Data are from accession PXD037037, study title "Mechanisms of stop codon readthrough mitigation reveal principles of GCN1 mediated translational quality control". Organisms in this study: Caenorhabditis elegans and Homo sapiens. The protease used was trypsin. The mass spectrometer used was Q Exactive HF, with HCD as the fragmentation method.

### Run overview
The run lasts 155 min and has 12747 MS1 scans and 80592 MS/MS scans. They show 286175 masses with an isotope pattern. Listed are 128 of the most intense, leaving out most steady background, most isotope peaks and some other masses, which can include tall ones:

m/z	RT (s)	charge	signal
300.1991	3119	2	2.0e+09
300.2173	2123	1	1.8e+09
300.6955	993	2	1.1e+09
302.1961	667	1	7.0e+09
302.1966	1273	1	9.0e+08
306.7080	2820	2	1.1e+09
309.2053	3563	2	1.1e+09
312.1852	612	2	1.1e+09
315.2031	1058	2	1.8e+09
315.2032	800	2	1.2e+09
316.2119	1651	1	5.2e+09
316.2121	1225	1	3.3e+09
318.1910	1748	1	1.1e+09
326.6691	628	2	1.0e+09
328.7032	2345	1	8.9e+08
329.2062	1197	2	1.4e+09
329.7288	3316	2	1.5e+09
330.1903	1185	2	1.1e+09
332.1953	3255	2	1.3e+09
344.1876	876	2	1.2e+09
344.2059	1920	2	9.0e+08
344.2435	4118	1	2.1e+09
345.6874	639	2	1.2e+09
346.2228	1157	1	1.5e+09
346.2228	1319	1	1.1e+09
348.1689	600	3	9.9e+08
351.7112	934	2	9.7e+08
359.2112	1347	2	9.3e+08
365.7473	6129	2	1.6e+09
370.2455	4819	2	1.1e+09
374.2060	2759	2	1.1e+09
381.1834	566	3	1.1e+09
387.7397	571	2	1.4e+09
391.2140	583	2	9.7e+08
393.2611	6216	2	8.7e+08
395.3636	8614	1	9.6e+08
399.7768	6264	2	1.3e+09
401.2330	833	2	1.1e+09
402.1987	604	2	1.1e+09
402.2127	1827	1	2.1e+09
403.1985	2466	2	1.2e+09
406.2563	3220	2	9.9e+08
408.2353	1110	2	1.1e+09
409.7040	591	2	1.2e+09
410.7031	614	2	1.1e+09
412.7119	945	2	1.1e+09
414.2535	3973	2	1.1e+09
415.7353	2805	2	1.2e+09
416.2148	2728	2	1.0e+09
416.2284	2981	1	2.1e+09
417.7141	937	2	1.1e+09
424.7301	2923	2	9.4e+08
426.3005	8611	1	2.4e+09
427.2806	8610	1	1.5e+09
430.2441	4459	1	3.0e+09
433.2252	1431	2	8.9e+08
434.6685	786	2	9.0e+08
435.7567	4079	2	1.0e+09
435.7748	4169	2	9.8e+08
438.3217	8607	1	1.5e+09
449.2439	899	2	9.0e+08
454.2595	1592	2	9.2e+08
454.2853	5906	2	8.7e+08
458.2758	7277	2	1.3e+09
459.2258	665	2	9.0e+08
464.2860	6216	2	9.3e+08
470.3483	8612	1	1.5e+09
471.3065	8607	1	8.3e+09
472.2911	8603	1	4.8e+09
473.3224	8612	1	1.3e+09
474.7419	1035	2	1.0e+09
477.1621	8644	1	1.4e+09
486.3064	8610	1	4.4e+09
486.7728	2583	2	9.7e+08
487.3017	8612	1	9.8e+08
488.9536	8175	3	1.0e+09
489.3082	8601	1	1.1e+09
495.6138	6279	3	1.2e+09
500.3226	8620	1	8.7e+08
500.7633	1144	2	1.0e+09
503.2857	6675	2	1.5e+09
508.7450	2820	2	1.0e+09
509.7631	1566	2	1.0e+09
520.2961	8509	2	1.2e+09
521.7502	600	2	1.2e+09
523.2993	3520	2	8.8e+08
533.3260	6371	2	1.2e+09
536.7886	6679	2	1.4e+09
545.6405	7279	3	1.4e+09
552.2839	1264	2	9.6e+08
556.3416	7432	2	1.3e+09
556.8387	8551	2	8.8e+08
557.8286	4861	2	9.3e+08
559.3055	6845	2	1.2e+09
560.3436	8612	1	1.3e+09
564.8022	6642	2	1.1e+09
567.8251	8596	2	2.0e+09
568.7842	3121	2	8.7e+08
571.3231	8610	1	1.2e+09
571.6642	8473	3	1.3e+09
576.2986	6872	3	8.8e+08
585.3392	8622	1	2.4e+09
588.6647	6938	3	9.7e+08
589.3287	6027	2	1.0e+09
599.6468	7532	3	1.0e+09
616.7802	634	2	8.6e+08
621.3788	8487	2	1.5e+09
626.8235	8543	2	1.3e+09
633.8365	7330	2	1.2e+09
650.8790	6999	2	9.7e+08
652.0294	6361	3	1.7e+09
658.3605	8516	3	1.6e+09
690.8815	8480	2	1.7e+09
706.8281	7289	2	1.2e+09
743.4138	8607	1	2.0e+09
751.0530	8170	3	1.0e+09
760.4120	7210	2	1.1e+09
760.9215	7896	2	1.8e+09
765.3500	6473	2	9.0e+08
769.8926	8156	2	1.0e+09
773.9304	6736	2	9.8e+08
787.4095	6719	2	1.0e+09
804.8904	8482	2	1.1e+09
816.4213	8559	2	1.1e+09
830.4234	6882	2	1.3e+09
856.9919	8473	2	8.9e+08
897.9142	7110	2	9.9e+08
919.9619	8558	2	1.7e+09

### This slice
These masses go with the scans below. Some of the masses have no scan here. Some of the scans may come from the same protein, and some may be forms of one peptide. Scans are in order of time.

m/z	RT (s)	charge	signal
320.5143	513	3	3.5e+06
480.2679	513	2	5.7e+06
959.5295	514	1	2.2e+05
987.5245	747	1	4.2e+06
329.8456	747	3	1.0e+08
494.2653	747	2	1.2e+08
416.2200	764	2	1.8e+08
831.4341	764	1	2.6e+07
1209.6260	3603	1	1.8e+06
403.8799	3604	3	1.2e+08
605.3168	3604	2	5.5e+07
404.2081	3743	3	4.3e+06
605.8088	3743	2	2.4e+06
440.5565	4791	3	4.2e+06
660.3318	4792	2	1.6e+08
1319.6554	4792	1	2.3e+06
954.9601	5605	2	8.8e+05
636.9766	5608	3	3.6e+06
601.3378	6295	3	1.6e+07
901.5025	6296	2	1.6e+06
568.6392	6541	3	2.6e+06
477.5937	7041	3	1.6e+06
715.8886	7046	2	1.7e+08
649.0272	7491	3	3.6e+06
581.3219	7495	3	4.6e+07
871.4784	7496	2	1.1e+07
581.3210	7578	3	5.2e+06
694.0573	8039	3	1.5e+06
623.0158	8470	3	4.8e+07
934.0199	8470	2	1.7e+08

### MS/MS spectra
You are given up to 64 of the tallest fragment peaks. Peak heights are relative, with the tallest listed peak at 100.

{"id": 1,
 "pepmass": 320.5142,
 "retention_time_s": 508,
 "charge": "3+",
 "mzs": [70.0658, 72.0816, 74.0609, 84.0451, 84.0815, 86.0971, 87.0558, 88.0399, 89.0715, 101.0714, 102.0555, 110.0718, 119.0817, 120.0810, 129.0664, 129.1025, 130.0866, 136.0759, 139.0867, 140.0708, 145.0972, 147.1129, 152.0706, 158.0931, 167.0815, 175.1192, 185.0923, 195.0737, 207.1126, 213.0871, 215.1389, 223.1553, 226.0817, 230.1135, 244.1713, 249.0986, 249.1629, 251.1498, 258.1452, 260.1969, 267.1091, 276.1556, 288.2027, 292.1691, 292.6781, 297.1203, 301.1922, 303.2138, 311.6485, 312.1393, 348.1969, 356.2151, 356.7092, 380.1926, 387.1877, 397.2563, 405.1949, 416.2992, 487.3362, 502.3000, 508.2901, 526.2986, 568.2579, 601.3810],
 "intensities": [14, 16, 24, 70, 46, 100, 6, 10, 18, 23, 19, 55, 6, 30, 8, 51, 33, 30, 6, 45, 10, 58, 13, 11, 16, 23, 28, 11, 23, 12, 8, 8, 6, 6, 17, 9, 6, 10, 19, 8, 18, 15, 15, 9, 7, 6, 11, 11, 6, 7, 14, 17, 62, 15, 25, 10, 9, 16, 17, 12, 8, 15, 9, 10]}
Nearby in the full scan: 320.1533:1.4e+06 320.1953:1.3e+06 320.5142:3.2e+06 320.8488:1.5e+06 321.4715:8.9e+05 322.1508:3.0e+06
Suggested sequence: ETQNALRK 99%
Source protein: Paramyosin (unc-15, P10567)
Ions assigned: 147.1129 [y1] | 74.0609 [y1++] | 303.2138 [y2] | 416.2992 [y3] | 487.3362 [y4] | 244.1713 [y4++] | 601.3810 [y5] | 301.1922 [y5++] | 129.1025 [y1-H2O] | 130.0866 [y1-NH3] | 292.6781 [y5-NH3++] | 356.7092 [y6-NH3++] | 213.0871 [b2-H2O] | 102.0555 [a1] | 84.0451 [imm. E-H2O] | 84.0815 [imm. K-NH3] | 86.0971 [imm. L/I] | 87.0558 [imm. N] | 101.0714 [imm. Q]

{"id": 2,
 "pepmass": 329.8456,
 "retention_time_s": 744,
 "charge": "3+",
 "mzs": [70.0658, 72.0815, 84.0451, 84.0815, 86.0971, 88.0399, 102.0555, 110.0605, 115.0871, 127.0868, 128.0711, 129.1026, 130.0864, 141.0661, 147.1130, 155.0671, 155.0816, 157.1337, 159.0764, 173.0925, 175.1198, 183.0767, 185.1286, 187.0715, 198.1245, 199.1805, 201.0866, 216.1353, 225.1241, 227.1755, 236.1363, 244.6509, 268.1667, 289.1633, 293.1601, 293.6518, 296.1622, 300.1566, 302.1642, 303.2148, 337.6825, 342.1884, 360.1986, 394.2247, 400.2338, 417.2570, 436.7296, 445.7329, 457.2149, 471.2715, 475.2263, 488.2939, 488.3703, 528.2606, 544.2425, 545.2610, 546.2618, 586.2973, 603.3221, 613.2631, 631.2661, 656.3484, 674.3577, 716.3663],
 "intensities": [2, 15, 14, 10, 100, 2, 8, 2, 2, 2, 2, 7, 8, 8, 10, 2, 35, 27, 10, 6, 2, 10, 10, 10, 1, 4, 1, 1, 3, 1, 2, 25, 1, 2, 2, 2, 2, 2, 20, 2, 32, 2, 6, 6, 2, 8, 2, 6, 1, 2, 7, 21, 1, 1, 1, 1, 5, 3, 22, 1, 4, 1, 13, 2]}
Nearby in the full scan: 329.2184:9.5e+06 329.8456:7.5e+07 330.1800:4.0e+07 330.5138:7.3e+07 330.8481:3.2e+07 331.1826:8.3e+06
Suggested sequence: EALADANRK 99%
Source protein: Paramyosin (unc-15, P10567)
Ions assigned: 147.1130 [y1] | 303.2148 [y2] | 417.2570 [y3] | 488.2939 [y4] | 244.6509 [y4++] | 603.3221 [y5] | 302.1642 [y5++] | 674.3577 [y6] | 337.6825 [y6++] | 394.2247 [y7++] | 201.0866 [b2] | 129.1026 [y1-H2O] | 130.0864 [y1-NH3] | 400.2338 [y3-NH3] | 471.2715 [y4-NH3] | 236.1363 [y4-NH3++] | 586.2973 [y5-NH3] | 293.1601 [y5-H2O++] | 293.6518 [y5-NH3++] | 656.3484 [y6-H2O] | 183.0767 [b2-H2O] | 296.1622 [b3-H2O] | 102.0555 [a1] | 173.0925 [a2] | 157.1337 [int(AL-CO)] | 159.0764 [int(AD-CO)] | 185.1286 [int(AL)] | 187.0715 [int(AD)] | 300.1566 [int(LAD)] | 342.1884 [int(ANR)] | 457.2149 [int(DANR)] | 84.0451 [imm. E-H2O] | 84.0815 [imm. K-NH3] | 86.0971 [imm. L/I] | 88.0399 [imm. D]

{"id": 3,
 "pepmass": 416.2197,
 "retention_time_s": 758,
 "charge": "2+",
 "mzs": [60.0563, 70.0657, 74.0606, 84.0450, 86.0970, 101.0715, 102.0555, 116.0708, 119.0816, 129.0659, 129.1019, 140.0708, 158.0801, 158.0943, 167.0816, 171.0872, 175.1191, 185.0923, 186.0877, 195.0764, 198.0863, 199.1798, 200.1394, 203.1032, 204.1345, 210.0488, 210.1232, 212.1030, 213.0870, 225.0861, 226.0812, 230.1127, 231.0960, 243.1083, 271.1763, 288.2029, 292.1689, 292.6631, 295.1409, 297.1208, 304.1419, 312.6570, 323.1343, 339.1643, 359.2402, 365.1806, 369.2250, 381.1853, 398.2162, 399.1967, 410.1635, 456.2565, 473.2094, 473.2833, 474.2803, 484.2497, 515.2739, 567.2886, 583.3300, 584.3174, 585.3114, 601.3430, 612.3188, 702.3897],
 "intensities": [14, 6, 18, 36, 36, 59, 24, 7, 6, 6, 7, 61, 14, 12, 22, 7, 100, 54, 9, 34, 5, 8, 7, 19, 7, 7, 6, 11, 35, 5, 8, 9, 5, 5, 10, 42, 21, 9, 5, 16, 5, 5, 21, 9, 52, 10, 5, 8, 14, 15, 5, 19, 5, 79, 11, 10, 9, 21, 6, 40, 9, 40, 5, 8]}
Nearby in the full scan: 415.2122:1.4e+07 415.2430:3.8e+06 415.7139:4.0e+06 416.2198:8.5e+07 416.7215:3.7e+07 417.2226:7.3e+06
Against scan 1, the neutral mass is about 128.10 Da lighter. Moved by the same mass: scan 1's y2 to 175.1191 (y1 here), y3 to 288.2029 (y2 here), y4 to 359.2402 (y3 here), y5 to 473.2833 (y4 here).
Suggested sequence: ETQNALR 99%
Source protein: Paramyosin (unc-15, P10567)
Ions assigned: 175.1191 [y1] | 288.2029 [y2] | 359.2402 [y3] | 473.2833 [y4] | 601.3430 [y5] | 702.3897 [y6] | 231.0960 [b2] | 158.0943 [y1-NH3] | 271.1763 [y2-NH3] | 456.2565 [y4-NH3] | 584.3174 [y5-NH3] | 292.6631 [y5-NH3++] | 213.0870 [b2-H2O] | 102.0555 [a1] | 203.1032 [a2] | 186.0877 [int(NA)] | 212.1030 [int(TQ-H2O)] | 230.1127 [int(TQ)] | 243.1083 [int(QN)] | 74.0606 [imm. T] | 84.0450 [imm. E-H2O] | 86.0970 [imm. L/I] | 101.0715 [imm. Q]

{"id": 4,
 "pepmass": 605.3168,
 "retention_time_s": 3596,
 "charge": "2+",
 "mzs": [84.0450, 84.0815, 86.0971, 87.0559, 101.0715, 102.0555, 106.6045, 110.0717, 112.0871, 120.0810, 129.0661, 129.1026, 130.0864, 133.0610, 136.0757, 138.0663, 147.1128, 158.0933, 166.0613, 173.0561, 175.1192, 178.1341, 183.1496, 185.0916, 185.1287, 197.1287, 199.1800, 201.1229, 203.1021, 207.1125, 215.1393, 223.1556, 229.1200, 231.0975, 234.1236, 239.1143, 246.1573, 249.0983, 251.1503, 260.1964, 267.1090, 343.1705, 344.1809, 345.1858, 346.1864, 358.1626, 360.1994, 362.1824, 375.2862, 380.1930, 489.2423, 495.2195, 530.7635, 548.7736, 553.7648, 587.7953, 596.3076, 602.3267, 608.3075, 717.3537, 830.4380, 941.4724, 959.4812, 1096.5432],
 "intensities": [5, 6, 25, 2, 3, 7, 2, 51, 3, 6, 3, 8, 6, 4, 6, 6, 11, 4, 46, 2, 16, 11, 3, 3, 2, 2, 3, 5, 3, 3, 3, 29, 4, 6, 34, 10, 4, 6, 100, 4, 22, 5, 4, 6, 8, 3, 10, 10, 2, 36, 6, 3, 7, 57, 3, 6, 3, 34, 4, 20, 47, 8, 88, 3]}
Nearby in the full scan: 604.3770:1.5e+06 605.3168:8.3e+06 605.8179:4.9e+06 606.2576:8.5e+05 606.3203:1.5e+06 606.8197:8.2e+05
Suggested sequence: LHELDLENAR 99%
Source protein: Paramyosin (unc-15, P10567)
Ions assigned: 175.1192 [y1] | 246.1573 [y2] | 360.1994 [y3] | 489.2423 [y4] | 602.3267 [y5] | 717.3537 [y6] | 830.4380 [y7] | 959.4812 [y8] | 1096.5432 [y9] | 548.7736 [y9++] | 251.1503 [b2] | 380.1930 [b3] | 608.3075 [b5] | 158.0933 [y1-NH3] | 343.1705 [y3-NH3] | 941.4724 [y8-H2O] | 362.1824 [b3-H2O] | 223.1556 [a2] | 596.3076 [prec-H2O++] | 201.1229 [int(LD-CO)] | 229.1200 [int(LD)] | 239.1143 [int(HE-CO)] | 249.0983 [int(HE-H2O)] | 267.1090 [int(HE)] | 358.1626 [int(ELD)] | 495.2195 [int(HELD)] | 84.0450 [imm. E-H2O] | 86.0971 [imm. L/I] | 87.0559 [imm. N] | 102.0555 [imm. E] | 110.0717 [imm. H] | 112.0871 [imm. R-NH3]

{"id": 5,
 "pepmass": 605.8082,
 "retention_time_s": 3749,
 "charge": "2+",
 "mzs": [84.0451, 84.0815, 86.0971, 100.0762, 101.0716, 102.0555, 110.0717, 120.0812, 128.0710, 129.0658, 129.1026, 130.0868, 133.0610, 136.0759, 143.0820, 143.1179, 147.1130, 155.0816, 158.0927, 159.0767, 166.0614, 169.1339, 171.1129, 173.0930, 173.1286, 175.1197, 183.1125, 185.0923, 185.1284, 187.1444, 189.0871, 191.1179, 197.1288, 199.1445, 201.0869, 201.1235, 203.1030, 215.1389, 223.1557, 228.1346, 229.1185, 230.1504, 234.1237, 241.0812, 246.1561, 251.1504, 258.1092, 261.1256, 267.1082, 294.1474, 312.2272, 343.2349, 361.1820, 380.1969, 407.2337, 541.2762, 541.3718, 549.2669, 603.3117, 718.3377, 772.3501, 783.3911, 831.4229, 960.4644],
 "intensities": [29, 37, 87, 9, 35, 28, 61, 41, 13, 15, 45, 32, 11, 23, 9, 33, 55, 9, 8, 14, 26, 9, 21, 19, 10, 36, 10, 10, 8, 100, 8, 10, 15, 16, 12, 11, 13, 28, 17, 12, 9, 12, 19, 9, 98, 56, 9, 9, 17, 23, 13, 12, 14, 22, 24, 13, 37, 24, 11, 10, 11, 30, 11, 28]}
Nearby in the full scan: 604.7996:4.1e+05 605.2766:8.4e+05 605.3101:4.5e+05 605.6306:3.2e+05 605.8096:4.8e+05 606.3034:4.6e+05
Against scan 4, the neutral mass is about 0.98 Da heavier. The peaks in common include scan 4's b2, b3, y1 and y2. Moved by the same mass: scan 4's y3 to 361.1820, y5 to 603.3117, y6 to 718.3377, y7 to 831.4229, y8 to 960.4644.
Suggested sequence: LHELDLEN(deam)AR 99%
Source protein: Paramyosin (unc-15, P10567)
Ions assigned: 175.1197 [y1] | 246.1561 [y2] | 361.1820 [y3] | 603.3117 [y5] | 718.3377 [y6] | 831.4229 [y7] | 960.4644 [y8] | 549.2669 [y9++] | 251.1504 [b2] | 380.1969 [b3] | 158.0927 [y1-NH3] | 223.1557 [a2] | 84.0451 [imm. E-H2O] | 86.0971 [imm. L/I] | 102.0555 [imm. E] | 110.0717 [imm. H]

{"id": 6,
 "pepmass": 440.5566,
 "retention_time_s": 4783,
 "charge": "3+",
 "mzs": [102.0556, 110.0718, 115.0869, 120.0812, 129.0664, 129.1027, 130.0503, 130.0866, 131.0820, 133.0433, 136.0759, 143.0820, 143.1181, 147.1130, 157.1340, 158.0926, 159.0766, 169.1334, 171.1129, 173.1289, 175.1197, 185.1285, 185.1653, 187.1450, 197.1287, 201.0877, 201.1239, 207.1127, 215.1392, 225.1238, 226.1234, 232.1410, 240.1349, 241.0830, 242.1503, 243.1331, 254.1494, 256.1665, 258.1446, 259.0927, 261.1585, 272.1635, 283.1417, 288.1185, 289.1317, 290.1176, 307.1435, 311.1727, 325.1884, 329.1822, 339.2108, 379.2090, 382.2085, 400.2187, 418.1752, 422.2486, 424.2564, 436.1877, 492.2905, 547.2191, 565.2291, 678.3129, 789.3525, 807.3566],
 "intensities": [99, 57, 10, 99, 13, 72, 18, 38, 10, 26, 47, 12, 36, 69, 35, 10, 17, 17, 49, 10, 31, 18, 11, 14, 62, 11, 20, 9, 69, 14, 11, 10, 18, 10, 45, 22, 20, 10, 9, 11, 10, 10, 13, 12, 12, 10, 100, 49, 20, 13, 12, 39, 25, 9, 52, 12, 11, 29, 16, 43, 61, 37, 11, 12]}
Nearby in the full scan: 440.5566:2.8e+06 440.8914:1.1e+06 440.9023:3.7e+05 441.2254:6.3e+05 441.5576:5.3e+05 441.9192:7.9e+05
Suggested sequence: VAALSAELEEC(cam)K 99%
Source protein: Paramyosin (unc-15, P10567)
Ions assigned: 147.1130 [y1] | 307.1435 [y2] | 436.1877 [y3] | 565.2291 [y4] | 678.3129 [y5] | 807.3566 [y6] | 171.1129 [b2] | 242.1503 [b3] | 129.1027 [y1-H2O] | 130.0866 [y1-NH3] | 289.1317 [y2-H2O] | 290.1176 [y2-NH3] | 418.1752 [y3-H2O] | 547.2191 [y4-H2O] | 789.3525 [y6-H2O] | 424.2564 [b5-H2O] | 143.1181 [a2] | 256.1665 [int(AAL)] | 288.1185 [int(SAE)] | 102.0556 [imm. E] | 133.0433 [imm. C(cam)]

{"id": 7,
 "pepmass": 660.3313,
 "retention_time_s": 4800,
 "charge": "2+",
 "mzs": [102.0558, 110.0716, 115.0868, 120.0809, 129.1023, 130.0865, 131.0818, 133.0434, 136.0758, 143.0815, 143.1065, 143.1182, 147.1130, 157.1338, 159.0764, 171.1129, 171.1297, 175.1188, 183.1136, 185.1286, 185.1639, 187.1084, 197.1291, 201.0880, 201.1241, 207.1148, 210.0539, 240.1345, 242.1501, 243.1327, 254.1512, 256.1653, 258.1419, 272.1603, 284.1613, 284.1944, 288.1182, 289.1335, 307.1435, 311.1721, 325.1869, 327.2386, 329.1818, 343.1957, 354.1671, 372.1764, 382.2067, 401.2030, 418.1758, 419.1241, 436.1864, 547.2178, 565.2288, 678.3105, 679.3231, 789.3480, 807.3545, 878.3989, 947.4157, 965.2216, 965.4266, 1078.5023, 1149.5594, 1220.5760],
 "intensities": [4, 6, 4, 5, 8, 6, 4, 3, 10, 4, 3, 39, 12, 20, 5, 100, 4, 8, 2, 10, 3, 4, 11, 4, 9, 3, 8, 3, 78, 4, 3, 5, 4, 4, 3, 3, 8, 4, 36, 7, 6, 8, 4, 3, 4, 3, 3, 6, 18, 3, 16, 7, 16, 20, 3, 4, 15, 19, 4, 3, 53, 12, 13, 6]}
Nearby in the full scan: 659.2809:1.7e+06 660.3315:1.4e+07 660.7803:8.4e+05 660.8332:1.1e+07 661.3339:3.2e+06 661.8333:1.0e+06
The same neutral mass as scan 6, at another charge and at about the same time. Recurring here: scan 6's b2, b3, y1, y2, y3, y4, y5 and y6.
Suggested sequence: VAALSAELEEC(cam)K 99%
Source protein: Paramyosin (unc-15, P10567)
Ions assigned: 147.1130 [y1] | 307.1435 [y2] | 436.1864 [y3] | 565.2288 [y4] | 678.3105 [y5] | 807.3545 [y6] | 878.3989 [y7] | 965.4266 [y8] | 1078.5023 [y9] | 1220.5760 [y11] | 171.1129 [b2] | 242.1501 [b3] | 129.1023 [y1-H2O] | 130.0865 [y1-NH3] | 289.1335 [y2-H2O] | 418.1758 [y3-H2O] | 547.2178 [y4-H2O] | 789.3480 [y6-H2O] | 947.4157 [y8-H2O] | 143.1182 [a2] | 115.0868 [int(AA-CO)] | 131.0818 [int(SA-CO)] | 143.0815 [int(AA)] | 157.1338 [int(AL-CO)] | 159.0764 [int(SA)] | 183.1136 [int(LS-H2O)] | 185.1286 [int(AL)] | 201.0880 [int(AE)] | 201.1241 [int(LS)] | 243.1327 [int(EL)] | 254.1512 [int(ALS-H2O)] | 256.1653 [int(AAL)] | 272.1603 [int(ALS)] | 288.1182 [int(SAE)] | 343.1957 [int(AALS)] | 354.1671 [int(ELE-H2O)] | 372.1764 [int(ELE)] | 401.2030 [int(LSAE)] | 419.1241 [int(EEC(cam))] | 102.0558 [imm. E] | 133.0434 [imm. C(cam)]

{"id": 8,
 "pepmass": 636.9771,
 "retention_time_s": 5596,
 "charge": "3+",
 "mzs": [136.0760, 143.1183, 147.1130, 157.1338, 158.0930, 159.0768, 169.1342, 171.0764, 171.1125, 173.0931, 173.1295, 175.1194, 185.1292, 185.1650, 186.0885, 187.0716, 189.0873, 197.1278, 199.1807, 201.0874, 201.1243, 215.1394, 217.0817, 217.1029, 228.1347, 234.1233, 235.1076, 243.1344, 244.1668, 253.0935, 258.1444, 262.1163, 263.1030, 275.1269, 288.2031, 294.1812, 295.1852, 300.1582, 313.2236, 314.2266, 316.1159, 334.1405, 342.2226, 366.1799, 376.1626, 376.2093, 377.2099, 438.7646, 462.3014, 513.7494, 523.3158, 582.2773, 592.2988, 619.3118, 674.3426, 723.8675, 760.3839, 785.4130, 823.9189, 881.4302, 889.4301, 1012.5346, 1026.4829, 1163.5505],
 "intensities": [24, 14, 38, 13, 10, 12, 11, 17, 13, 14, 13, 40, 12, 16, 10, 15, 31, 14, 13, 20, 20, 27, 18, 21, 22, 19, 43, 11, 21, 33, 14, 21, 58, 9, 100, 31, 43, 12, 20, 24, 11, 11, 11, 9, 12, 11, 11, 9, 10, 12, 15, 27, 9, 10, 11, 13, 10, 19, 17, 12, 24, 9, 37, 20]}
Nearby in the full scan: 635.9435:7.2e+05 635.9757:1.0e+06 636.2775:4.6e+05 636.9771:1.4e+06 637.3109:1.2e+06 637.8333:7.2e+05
Suggested sequence: FDAEVALHHEEVEDLR 99%
Source protein: Paramyosin (unc-15, P10567)
Ions assigned: 175.1194 [y1] | 288.2031 [y2] | 760.3839 [y6] | 889.4301 [y7] | 1026.4829 [y8] | 513.7494 [y8++] | 1163.5505 [y9] | 582.2773 [y9++] | 674.3426 [y11++] | 723.8675 [y12++] | 823.9189 [y14++] | 881.4302 [y15++] | 263.1030 [b2] | 334.1405 [b3] | 158.0930 [y1-NH3] | 235.1076 [a2] | 300.1582 [int(AEV)] | 316.1159 [int(DAE)]

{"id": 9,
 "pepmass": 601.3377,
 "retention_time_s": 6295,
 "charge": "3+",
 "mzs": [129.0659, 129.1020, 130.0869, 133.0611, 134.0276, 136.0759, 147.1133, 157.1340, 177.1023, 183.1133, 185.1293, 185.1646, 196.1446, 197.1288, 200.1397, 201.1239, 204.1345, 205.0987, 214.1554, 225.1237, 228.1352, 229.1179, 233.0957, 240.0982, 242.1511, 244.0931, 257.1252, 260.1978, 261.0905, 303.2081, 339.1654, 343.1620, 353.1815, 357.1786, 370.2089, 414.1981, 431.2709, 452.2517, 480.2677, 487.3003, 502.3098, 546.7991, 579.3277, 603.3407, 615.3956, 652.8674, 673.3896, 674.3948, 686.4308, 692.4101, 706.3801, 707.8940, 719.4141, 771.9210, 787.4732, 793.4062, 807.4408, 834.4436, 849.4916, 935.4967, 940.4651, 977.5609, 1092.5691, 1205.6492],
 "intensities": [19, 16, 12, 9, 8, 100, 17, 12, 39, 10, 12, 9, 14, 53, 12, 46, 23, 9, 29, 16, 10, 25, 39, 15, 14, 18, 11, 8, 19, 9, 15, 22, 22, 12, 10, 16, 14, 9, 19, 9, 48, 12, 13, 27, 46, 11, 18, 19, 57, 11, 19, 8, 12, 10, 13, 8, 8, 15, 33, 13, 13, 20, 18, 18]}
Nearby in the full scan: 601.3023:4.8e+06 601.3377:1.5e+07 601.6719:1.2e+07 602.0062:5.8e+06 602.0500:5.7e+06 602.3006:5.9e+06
Suggested sequence: QLQQVLDQYALAQRK 99%
Source protein: Paramyosin (unc-15, P10567)
Ions assigned: 147.1133 [y1] | 303.2081 [y2] | 431.2709 [y3] | 502.3098 [y4] | 615.3956 [y5] | 686.4308 [y6] | 849.4916 [y7] | 977.5609 [y8] | 1092.5691 [y9] | 546.7991 [y9++] | 1205.6492 [y10] | 603.3407 [y10++] | 652.8674 [y11++] | 242.1511 [b2] | 370.2089 [b3] | 129.1020 [y1-H2O] | 130.0869 [y1-NH3] | 707.8940 [y12-H2O++] | 771.9210 [y13-H2O++] | 225.1237 [b2-NH3] | 353.1815 [b3-NH3] | 579.3277 [b5-H2O] | 692.4101 [b6-H2O] | 807.4408 [b7-H2O] | 935.4967 [b8-H2O] | 214.1554 [a2] | 157.1340 [int(AL-CO)] | 185.1293 [int(AL)] | 200.1397 [int(QV-CO)] | 201.1239 [int(LD-CO)] | 228.1352 [int(QV)] | 229.1179 [int(LD)] | 244.0931 [int(DQ)] | 257.1252 [int(QQ)] | 357.1786 [int(LDQ)] | 136.0759 [imm. Y]

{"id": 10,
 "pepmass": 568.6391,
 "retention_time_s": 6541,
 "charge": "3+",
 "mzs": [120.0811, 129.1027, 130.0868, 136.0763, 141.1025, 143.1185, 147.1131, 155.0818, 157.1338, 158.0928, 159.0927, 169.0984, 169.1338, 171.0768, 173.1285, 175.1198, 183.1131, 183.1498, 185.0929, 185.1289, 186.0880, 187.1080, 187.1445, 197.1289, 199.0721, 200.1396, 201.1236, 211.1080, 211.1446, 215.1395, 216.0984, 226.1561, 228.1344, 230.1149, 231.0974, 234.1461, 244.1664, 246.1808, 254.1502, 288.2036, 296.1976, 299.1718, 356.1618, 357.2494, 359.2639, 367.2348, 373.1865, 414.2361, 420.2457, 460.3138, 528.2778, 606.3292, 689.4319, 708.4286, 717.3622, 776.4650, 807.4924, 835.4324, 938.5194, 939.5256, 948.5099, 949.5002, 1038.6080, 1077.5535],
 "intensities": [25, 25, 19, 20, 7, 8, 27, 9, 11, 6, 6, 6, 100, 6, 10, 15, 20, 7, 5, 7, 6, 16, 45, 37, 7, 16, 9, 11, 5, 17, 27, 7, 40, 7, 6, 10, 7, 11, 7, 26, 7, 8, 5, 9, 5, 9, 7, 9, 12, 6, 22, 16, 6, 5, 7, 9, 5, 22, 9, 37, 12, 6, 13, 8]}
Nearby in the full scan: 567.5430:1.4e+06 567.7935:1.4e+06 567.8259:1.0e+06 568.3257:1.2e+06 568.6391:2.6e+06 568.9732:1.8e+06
Suggested sequence: LNLANTEITQWK(cm)SK 75%
Source protein: Paramyosin (unc-15, P10567), if the peptide is right
Ions assigned: 147.1131 [y1] | 234.1461 [y2] | 420.2457 [y3] | 606.3292 [y4] | 835.4324 [y6] | 948.5099 [y7] | 1077.5535 [y8] | 228.1344 [b2] | 129.1027 [y1-H2O] | 130.0868 [y1-NH3] | 717.3622 [y5-NH3] | 211.1080 [b2-NH3] | 200.1396 [a2] | 299.1718 [int(NLA)] | 159.0927 [imm. W]

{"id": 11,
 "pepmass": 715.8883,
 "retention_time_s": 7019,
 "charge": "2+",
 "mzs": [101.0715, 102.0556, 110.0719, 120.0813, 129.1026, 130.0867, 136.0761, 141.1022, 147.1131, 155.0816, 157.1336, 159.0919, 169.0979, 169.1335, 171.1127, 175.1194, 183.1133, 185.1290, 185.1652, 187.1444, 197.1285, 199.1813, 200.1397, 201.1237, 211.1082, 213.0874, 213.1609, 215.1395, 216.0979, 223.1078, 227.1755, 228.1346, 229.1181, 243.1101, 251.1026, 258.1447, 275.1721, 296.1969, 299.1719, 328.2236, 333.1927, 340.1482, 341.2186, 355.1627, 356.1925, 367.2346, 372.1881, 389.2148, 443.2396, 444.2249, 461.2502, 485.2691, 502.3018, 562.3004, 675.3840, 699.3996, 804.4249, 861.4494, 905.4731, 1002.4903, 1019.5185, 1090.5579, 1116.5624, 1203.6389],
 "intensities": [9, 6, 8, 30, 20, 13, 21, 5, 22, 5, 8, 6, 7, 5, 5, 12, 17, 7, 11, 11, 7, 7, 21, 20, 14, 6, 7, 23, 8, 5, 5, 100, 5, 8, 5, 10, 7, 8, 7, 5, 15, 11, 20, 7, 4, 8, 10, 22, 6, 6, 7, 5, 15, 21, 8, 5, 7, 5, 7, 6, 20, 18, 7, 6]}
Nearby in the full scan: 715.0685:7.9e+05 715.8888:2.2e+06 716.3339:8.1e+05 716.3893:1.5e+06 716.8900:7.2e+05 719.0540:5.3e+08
Suggested sequence: LNLANTEITQWK 99%
Source protein: Paramyosin (unc-15, P10567)
Ions assigned: 147.1131 [y1] | 333.1927 [y2] | 461.2502 [y3] | 562.3004 [y4] | 675.3840 [y5] | 804.4249 [y6] | 905.4731 [y7] | 1019.5185 [y8] | 1090.5579 [y9] | 1203.6389 [y10] | 228.1346 [b2] | 341.2186 [b3] | 129.1026 [y1-H2O] | 130.0867 [y1-NH3] | 443.2396 [y3-H2O] | 444.2249 [y3-NH3] | 1002.4903 [y8-NH3] | 211.1082 [b2-NH3] | 200.1397 [a2] | 157.1336 [int(LA-CO)] | 185.1290 [int(LA)] | 187.1444 [int(IT-CO)] | 197.1285 [int(IT-H2O)] | 215.1395 [int(IT)] | 216.0979 [int(NT)] | 299.1719 [int(NLA)] | 101.0715 [imm. Q] | 102.0556 [imm. E] | 159.0919 [imm. W]

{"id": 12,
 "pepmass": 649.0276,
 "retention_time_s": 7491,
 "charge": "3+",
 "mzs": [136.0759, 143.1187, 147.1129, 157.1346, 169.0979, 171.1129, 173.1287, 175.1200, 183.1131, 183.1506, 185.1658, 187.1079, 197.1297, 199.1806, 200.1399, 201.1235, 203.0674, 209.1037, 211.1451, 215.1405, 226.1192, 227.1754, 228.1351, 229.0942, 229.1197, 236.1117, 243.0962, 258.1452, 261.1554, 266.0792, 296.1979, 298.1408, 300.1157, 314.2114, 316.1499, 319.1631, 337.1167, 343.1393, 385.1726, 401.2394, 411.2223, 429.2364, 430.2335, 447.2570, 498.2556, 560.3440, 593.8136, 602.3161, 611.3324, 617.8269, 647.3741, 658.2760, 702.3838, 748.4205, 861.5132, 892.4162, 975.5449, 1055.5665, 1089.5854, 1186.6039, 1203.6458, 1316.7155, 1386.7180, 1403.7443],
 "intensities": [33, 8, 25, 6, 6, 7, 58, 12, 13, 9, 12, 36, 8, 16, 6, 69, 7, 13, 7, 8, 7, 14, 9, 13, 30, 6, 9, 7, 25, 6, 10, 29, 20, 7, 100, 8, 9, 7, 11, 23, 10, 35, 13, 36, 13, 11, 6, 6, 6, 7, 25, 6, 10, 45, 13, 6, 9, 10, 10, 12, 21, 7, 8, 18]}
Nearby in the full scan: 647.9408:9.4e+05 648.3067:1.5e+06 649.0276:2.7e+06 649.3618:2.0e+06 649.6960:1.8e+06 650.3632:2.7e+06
Suggested sequence: ISDLISINNNLTSIK(cm)NK 75%
Source protein: Paramyosin (unc-15, P10567), if the peptide is right
Ions assigned: 147.1129 [y1] | 261.1554 [y2] | 447.2570 [y3] | 560.3440 [y4] | 647.3741 [y5] | 748.4205 [y6] | 861.5132 [y7] | 975.5449 [y8] | 1089.5854 [y9] | 1203.6458 [y10] | 602.3161 [y10++] | 1316.7155 [y11] | 1403.7443 [y12] | 702.3838 [y12++] | 201.1235 [b2] | 316.1499 [b3] | 429.2364 [b4] | 430.2335 [y3-NH3] | 1186.6039 [y10-NH3] | 593.8136 [y10-NH3++] | 1386.7180 [y12-NH3] | 183.1131 [b2-H2O] | 298.1408 [b3-H2O] | 411.2223 [b4-H2O] | 611.3324 [b6-H2O] | 173.1287 [a2] | 401.2394 [a4] | 197.1297 [int(LT-H2O)] | 199.1806 [int(LI-CO)] | 200.1399 [int(IN-CO)] | 203.0674 [int(SD)] | 215.1405 [int(LT)] | 227.1754 [int(LI)] | 228.1351 [int(IN)] | 229.0942 [int(NN)] | 229.1197 [int(DL)] | 343.1393 [int(NNN)]

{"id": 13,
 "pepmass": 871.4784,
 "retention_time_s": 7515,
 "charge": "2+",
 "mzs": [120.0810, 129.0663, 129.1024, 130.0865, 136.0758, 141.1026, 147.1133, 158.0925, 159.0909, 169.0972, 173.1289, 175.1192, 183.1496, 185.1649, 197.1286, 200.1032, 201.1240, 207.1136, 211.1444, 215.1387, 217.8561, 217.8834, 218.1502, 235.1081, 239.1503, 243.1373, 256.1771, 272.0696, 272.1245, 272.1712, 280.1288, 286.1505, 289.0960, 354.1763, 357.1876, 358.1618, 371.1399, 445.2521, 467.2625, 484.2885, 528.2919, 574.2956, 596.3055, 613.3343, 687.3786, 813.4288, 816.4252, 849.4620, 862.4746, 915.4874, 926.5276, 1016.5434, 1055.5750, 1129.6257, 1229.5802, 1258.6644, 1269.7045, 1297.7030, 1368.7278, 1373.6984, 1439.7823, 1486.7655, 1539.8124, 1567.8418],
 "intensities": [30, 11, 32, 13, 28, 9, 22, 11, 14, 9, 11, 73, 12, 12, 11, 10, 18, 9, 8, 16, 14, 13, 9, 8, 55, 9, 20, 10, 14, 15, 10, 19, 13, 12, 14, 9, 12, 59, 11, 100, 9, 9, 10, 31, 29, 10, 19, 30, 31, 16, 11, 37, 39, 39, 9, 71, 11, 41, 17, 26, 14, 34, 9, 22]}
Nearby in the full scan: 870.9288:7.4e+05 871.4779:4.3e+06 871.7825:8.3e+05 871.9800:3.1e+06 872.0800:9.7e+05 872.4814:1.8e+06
Suggested sequence: VRIDEITVELEAAQR 99%
Source protein: Paramyosin (unc-15, P10567)
Ions assigned: 175.1192 [y1] | 445.2521 [y4] | 574.2956 [y5] | 687.3786 [y6] | 816.4252 [y7] | 915.4874 [y8] | 1016.5434 [y9] | 1129.6257 [y10] | 1258.6644 [y11] | 1373.6984 [y12] | 1486.7655 [y13] | 256.1771 [b2] | 484.2885 [b4] | 613.3343 [b5] | 926.5276 [b8] | 1055.5750 [b9] | 528.2919 [b9++] | 1297.7030 [b11] | 1368.7278 [b12] | 1439.7823 [b13] | 1567.8418 [b14] | 158.0925 [y1-NH3] | 286.1505 [y2-NH3] | 357.1876 [y3-NH3] | 813.4288 [y14-NH3++] | 239.1503 [b2-NH3] | 467.2625 [b4-NH3] | 596.3055 [b5-NH3] | 1269.7045 [a11] | 862.4746 [prec-H2O++] | 173.1289 [int(TV-CO)] | 197.1286 [int(IT-H2O)] | 200.1032 [int(AQ)] | 201.1240 [int(TV)] | 215.1387 [int(IT)] | 272.1245 [int(EAA)] | 358.1618 [int(IDE)]

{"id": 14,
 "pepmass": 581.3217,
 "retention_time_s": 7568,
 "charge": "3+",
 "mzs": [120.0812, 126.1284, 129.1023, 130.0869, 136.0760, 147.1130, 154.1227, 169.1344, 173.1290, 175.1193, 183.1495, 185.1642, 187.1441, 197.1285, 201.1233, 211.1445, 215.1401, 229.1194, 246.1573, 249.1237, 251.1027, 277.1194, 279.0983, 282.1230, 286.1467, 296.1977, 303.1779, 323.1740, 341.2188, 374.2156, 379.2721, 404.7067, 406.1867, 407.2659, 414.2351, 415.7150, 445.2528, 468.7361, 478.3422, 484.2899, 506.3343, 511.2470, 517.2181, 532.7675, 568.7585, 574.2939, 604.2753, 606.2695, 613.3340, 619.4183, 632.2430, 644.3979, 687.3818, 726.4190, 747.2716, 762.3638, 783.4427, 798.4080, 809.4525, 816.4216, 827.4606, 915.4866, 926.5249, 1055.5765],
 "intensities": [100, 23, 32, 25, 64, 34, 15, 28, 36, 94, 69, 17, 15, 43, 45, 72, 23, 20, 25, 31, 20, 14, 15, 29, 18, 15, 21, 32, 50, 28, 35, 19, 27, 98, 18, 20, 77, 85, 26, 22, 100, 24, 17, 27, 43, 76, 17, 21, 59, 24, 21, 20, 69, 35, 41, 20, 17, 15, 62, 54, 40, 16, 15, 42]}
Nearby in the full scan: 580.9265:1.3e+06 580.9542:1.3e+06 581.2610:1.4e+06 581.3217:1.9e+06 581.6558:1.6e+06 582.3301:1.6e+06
The same neutral mass as scan 13, in a different charge state. Recurring here: that scan's b8, b9, y1, y4, y5, y6, y7 and y8.
Suggested sequence: VRIDEITVELEAAQR 99%
Source protein: Paramyosin (unc-15, P10567)
Ions assigned: 175.1193 [y1] | 303.1779 [y2] | 374.2156 [y3] | 445.2528 [y4] | 574.2939 [y5] | 687.3818 [y6] | 816.4216 [y7] | 915.4866 [y8] | 484.2899 [b4] | 613.3340 [b5] | 726.4190 [b6] | 827.4606 [b7] | 414.2351 [b7++] | 926.5249 [b8] | 1055.5765 [b9] | 286.1467 [y2-NH3] | 798.4080 [y7-H2O] | 120.0812 [b2-NH3++] | 809.4525 [b7-H2O]

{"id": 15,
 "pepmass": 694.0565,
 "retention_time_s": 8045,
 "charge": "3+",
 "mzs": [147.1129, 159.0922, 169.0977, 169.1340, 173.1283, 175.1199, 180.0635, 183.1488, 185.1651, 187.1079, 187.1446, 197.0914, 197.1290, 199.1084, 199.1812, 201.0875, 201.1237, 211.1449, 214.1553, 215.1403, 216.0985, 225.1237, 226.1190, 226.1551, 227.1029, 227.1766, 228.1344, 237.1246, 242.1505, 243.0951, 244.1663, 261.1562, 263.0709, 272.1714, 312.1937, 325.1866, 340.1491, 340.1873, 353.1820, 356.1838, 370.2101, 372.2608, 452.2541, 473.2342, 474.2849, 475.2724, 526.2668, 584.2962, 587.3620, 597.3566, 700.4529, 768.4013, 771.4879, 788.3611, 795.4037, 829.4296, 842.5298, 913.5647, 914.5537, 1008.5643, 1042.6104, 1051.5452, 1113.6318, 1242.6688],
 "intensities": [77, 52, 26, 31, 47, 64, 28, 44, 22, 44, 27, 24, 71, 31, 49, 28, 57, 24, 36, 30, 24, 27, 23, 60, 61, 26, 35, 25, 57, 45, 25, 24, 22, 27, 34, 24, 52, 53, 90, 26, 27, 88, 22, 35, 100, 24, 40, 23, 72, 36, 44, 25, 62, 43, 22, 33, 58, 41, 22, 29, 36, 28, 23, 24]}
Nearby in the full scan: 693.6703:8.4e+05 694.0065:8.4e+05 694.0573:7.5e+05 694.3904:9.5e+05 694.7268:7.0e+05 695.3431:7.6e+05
Suggested sequence: QLQVQIQEAEAAALLGGK(cam)R 70%
Source protein: Paramyosin (unc-15, P10567), if the peptide is right
Ions assigned: 175.1199 [y1] | 474.2849 [y4] | 587.3620 [y5] | 700.4529 [y6] | 771.4879 [y7] | 842.5298 [y8] | 913.5647 [y9] | 1042.6104 [y10] | 1113.6318 [y11] | 1242.6688 [y12] | 242.1505 [b2] | 370.2101 [b3] | 225.1237 [b2-NH3] | 353.1820 [b3-NH3] | 452.2541 [b4-NH3] | 214.1553 [a2] | 228.1344 [int(LGG)]

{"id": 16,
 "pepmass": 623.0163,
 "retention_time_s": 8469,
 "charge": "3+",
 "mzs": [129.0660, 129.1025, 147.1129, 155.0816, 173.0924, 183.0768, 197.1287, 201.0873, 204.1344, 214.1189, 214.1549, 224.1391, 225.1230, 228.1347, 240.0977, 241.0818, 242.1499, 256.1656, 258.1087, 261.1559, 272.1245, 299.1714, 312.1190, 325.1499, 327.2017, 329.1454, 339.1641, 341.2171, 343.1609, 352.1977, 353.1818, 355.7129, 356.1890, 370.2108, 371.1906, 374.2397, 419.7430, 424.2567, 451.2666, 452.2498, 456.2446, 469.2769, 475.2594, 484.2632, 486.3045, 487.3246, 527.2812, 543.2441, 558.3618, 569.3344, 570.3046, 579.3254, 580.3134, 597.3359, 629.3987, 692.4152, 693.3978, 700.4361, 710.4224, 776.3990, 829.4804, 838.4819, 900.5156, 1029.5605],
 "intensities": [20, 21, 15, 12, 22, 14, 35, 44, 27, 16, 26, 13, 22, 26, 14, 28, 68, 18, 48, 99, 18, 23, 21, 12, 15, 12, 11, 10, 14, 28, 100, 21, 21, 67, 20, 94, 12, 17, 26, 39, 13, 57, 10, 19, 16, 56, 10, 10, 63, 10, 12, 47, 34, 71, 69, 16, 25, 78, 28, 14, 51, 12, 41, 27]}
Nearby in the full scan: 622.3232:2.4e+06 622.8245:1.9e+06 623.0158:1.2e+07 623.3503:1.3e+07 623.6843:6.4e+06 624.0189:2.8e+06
Suggested sequence: QLQVQIQEAEAAALLGGK 99%
Source protein: Paramyosin (unc-15, P10567)
Ions assigned: 147.1129 [y1] | 204.1344 [y2] | 261.1559 [y3] | 374.2397 [y4] | 487.3246 [y5] | 558.3618 [y6] | 629.3987 [y7] | 700.4361 [y8] | 829.4804 [y9] | 900.5156 [y10] | 1029.5605 [y11] | 242.1499 [b2] | 370.2108 [b3] | 469.2769 [b4] | 597.3359 [b5] | 710.4224 [b6] | 838.4819 [b7] | 129.1025 [y1-H2O] | 570.3046 [y12-H2O++] | 224.1391 [b2-H2O] | 225.1230 [b2-NH3] | 352.1977 [b3-H2O] | 353.1818 [b3-NH3] | 451.2666 [b4-H2O] | 452.2498 [b4-NH3] | 579.3254 [b5-H2O] | 580.3134 [b5-NH3] | 692.4152 [b6-H2O] | 693.3978 [b6-NH3] | 214.1549 [a2] | 173.0924 [int(EA-CO)] | 183.0768 [int(EA-H2O)] | 201.0873 [int(EA)] | 214.1189 [int(AAA)] | 228.1347 [int(QV)] | 240.0977 [int(QE-H2O)] | 256.1656 [int(AAL)] | 258.1087 [int(QE)] | 272.1245 [int(AEA)] | 327.2017 [int(AAAL)] | 329.1454 [int(QEA)] | 341.2171 [int(LQV)] | 343.1609 [int(AEAA)] | 371.1906 [int(IQE)]

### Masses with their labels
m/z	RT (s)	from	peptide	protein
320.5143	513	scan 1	ETQNALRK	unc-15
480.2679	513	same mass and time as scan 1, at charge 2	ETQNALRK	unc-15
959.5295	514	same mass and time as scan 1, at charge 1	ETQNALRK	unc-15
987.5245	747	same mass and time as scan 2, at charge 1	EALADANRK	unc-15
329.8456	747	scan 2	EALADANRK	unc-15
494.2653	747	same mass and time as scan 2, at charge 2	EALADANRK	unc-15
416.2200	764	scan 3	ETQNALR	unc-15
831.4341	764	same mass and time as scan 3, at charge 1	ETQNALR	unc-15
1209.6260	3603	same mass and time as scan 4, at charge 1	LHELDLENAR	unc-15
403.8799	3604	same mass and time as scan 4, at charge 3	LHELDLENAR	unc-15
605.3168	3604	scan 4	LHELDLENAR	unc-15
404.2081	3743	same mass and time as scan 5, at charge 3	LHELDLEN(deam)AR	unc-15
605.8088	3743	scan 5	LHELDLEN(deam)AR	unc-15
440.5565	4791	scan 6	VAALSAELEEC(cam)K	unc-15
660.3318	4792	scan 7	VAALSAELEEC(cam)K	unc-15
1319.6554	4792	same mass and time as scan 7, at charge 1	VAALSAELEEC(cam)K	unc-15
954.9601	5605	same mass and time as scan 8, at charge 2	FDAEVALHHEEVEDLR	unc-15
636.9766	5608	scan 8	FDAEVALHHEEVEDLR	unc-15
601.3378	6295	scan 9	QLQQVLDQYALAQRK	unc-15
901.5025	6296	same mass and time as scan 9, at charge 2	QLQQVLDQYALAQRK	unc-15
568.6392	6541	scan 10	LNLANTEITQWK(cm)SK (uncertain)	unc-15, if the peptide is right
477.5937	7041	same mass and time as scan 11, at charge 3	LNLANTEITQWK	unc-15
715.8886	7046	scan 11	LNLANTEITQWK	unc-15
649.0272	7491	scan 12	ISDLISINNNLTSIK(cm)NK (uncertain)	unc-15, if the peptide is right
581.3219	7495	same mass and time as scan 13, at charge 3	VRIDEITVELEAAQR	unc-15
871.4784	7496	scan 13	VRIDEITVELEAAQR	unc-15
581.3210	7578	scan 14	VRIDEITVELEAAQR	unc-15
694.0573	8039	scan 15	QLQVQIQEAEAAALLGGK(cam)R (uncertain)	unc-15, if the peptide is right
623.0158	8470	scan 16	QLQVQIQEAEAAALLGGK	unc-15
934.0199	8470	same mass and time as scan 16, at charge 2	QLQVQIQEAEAAALLGGK	unc-15

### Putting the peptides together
- Scans 1, 2, 3, 4, 5, 6, 7, 8, 9, 11, 13, 14 and 16: 10 peptides of Paramyosin (unc-15, P10567). These scans cover residues 288-299, 302-317, 385-399, 441-459, 591-617, 720-737 and 763-770 of its 872 residues. Scans 10, 12 and 15 may belong here too.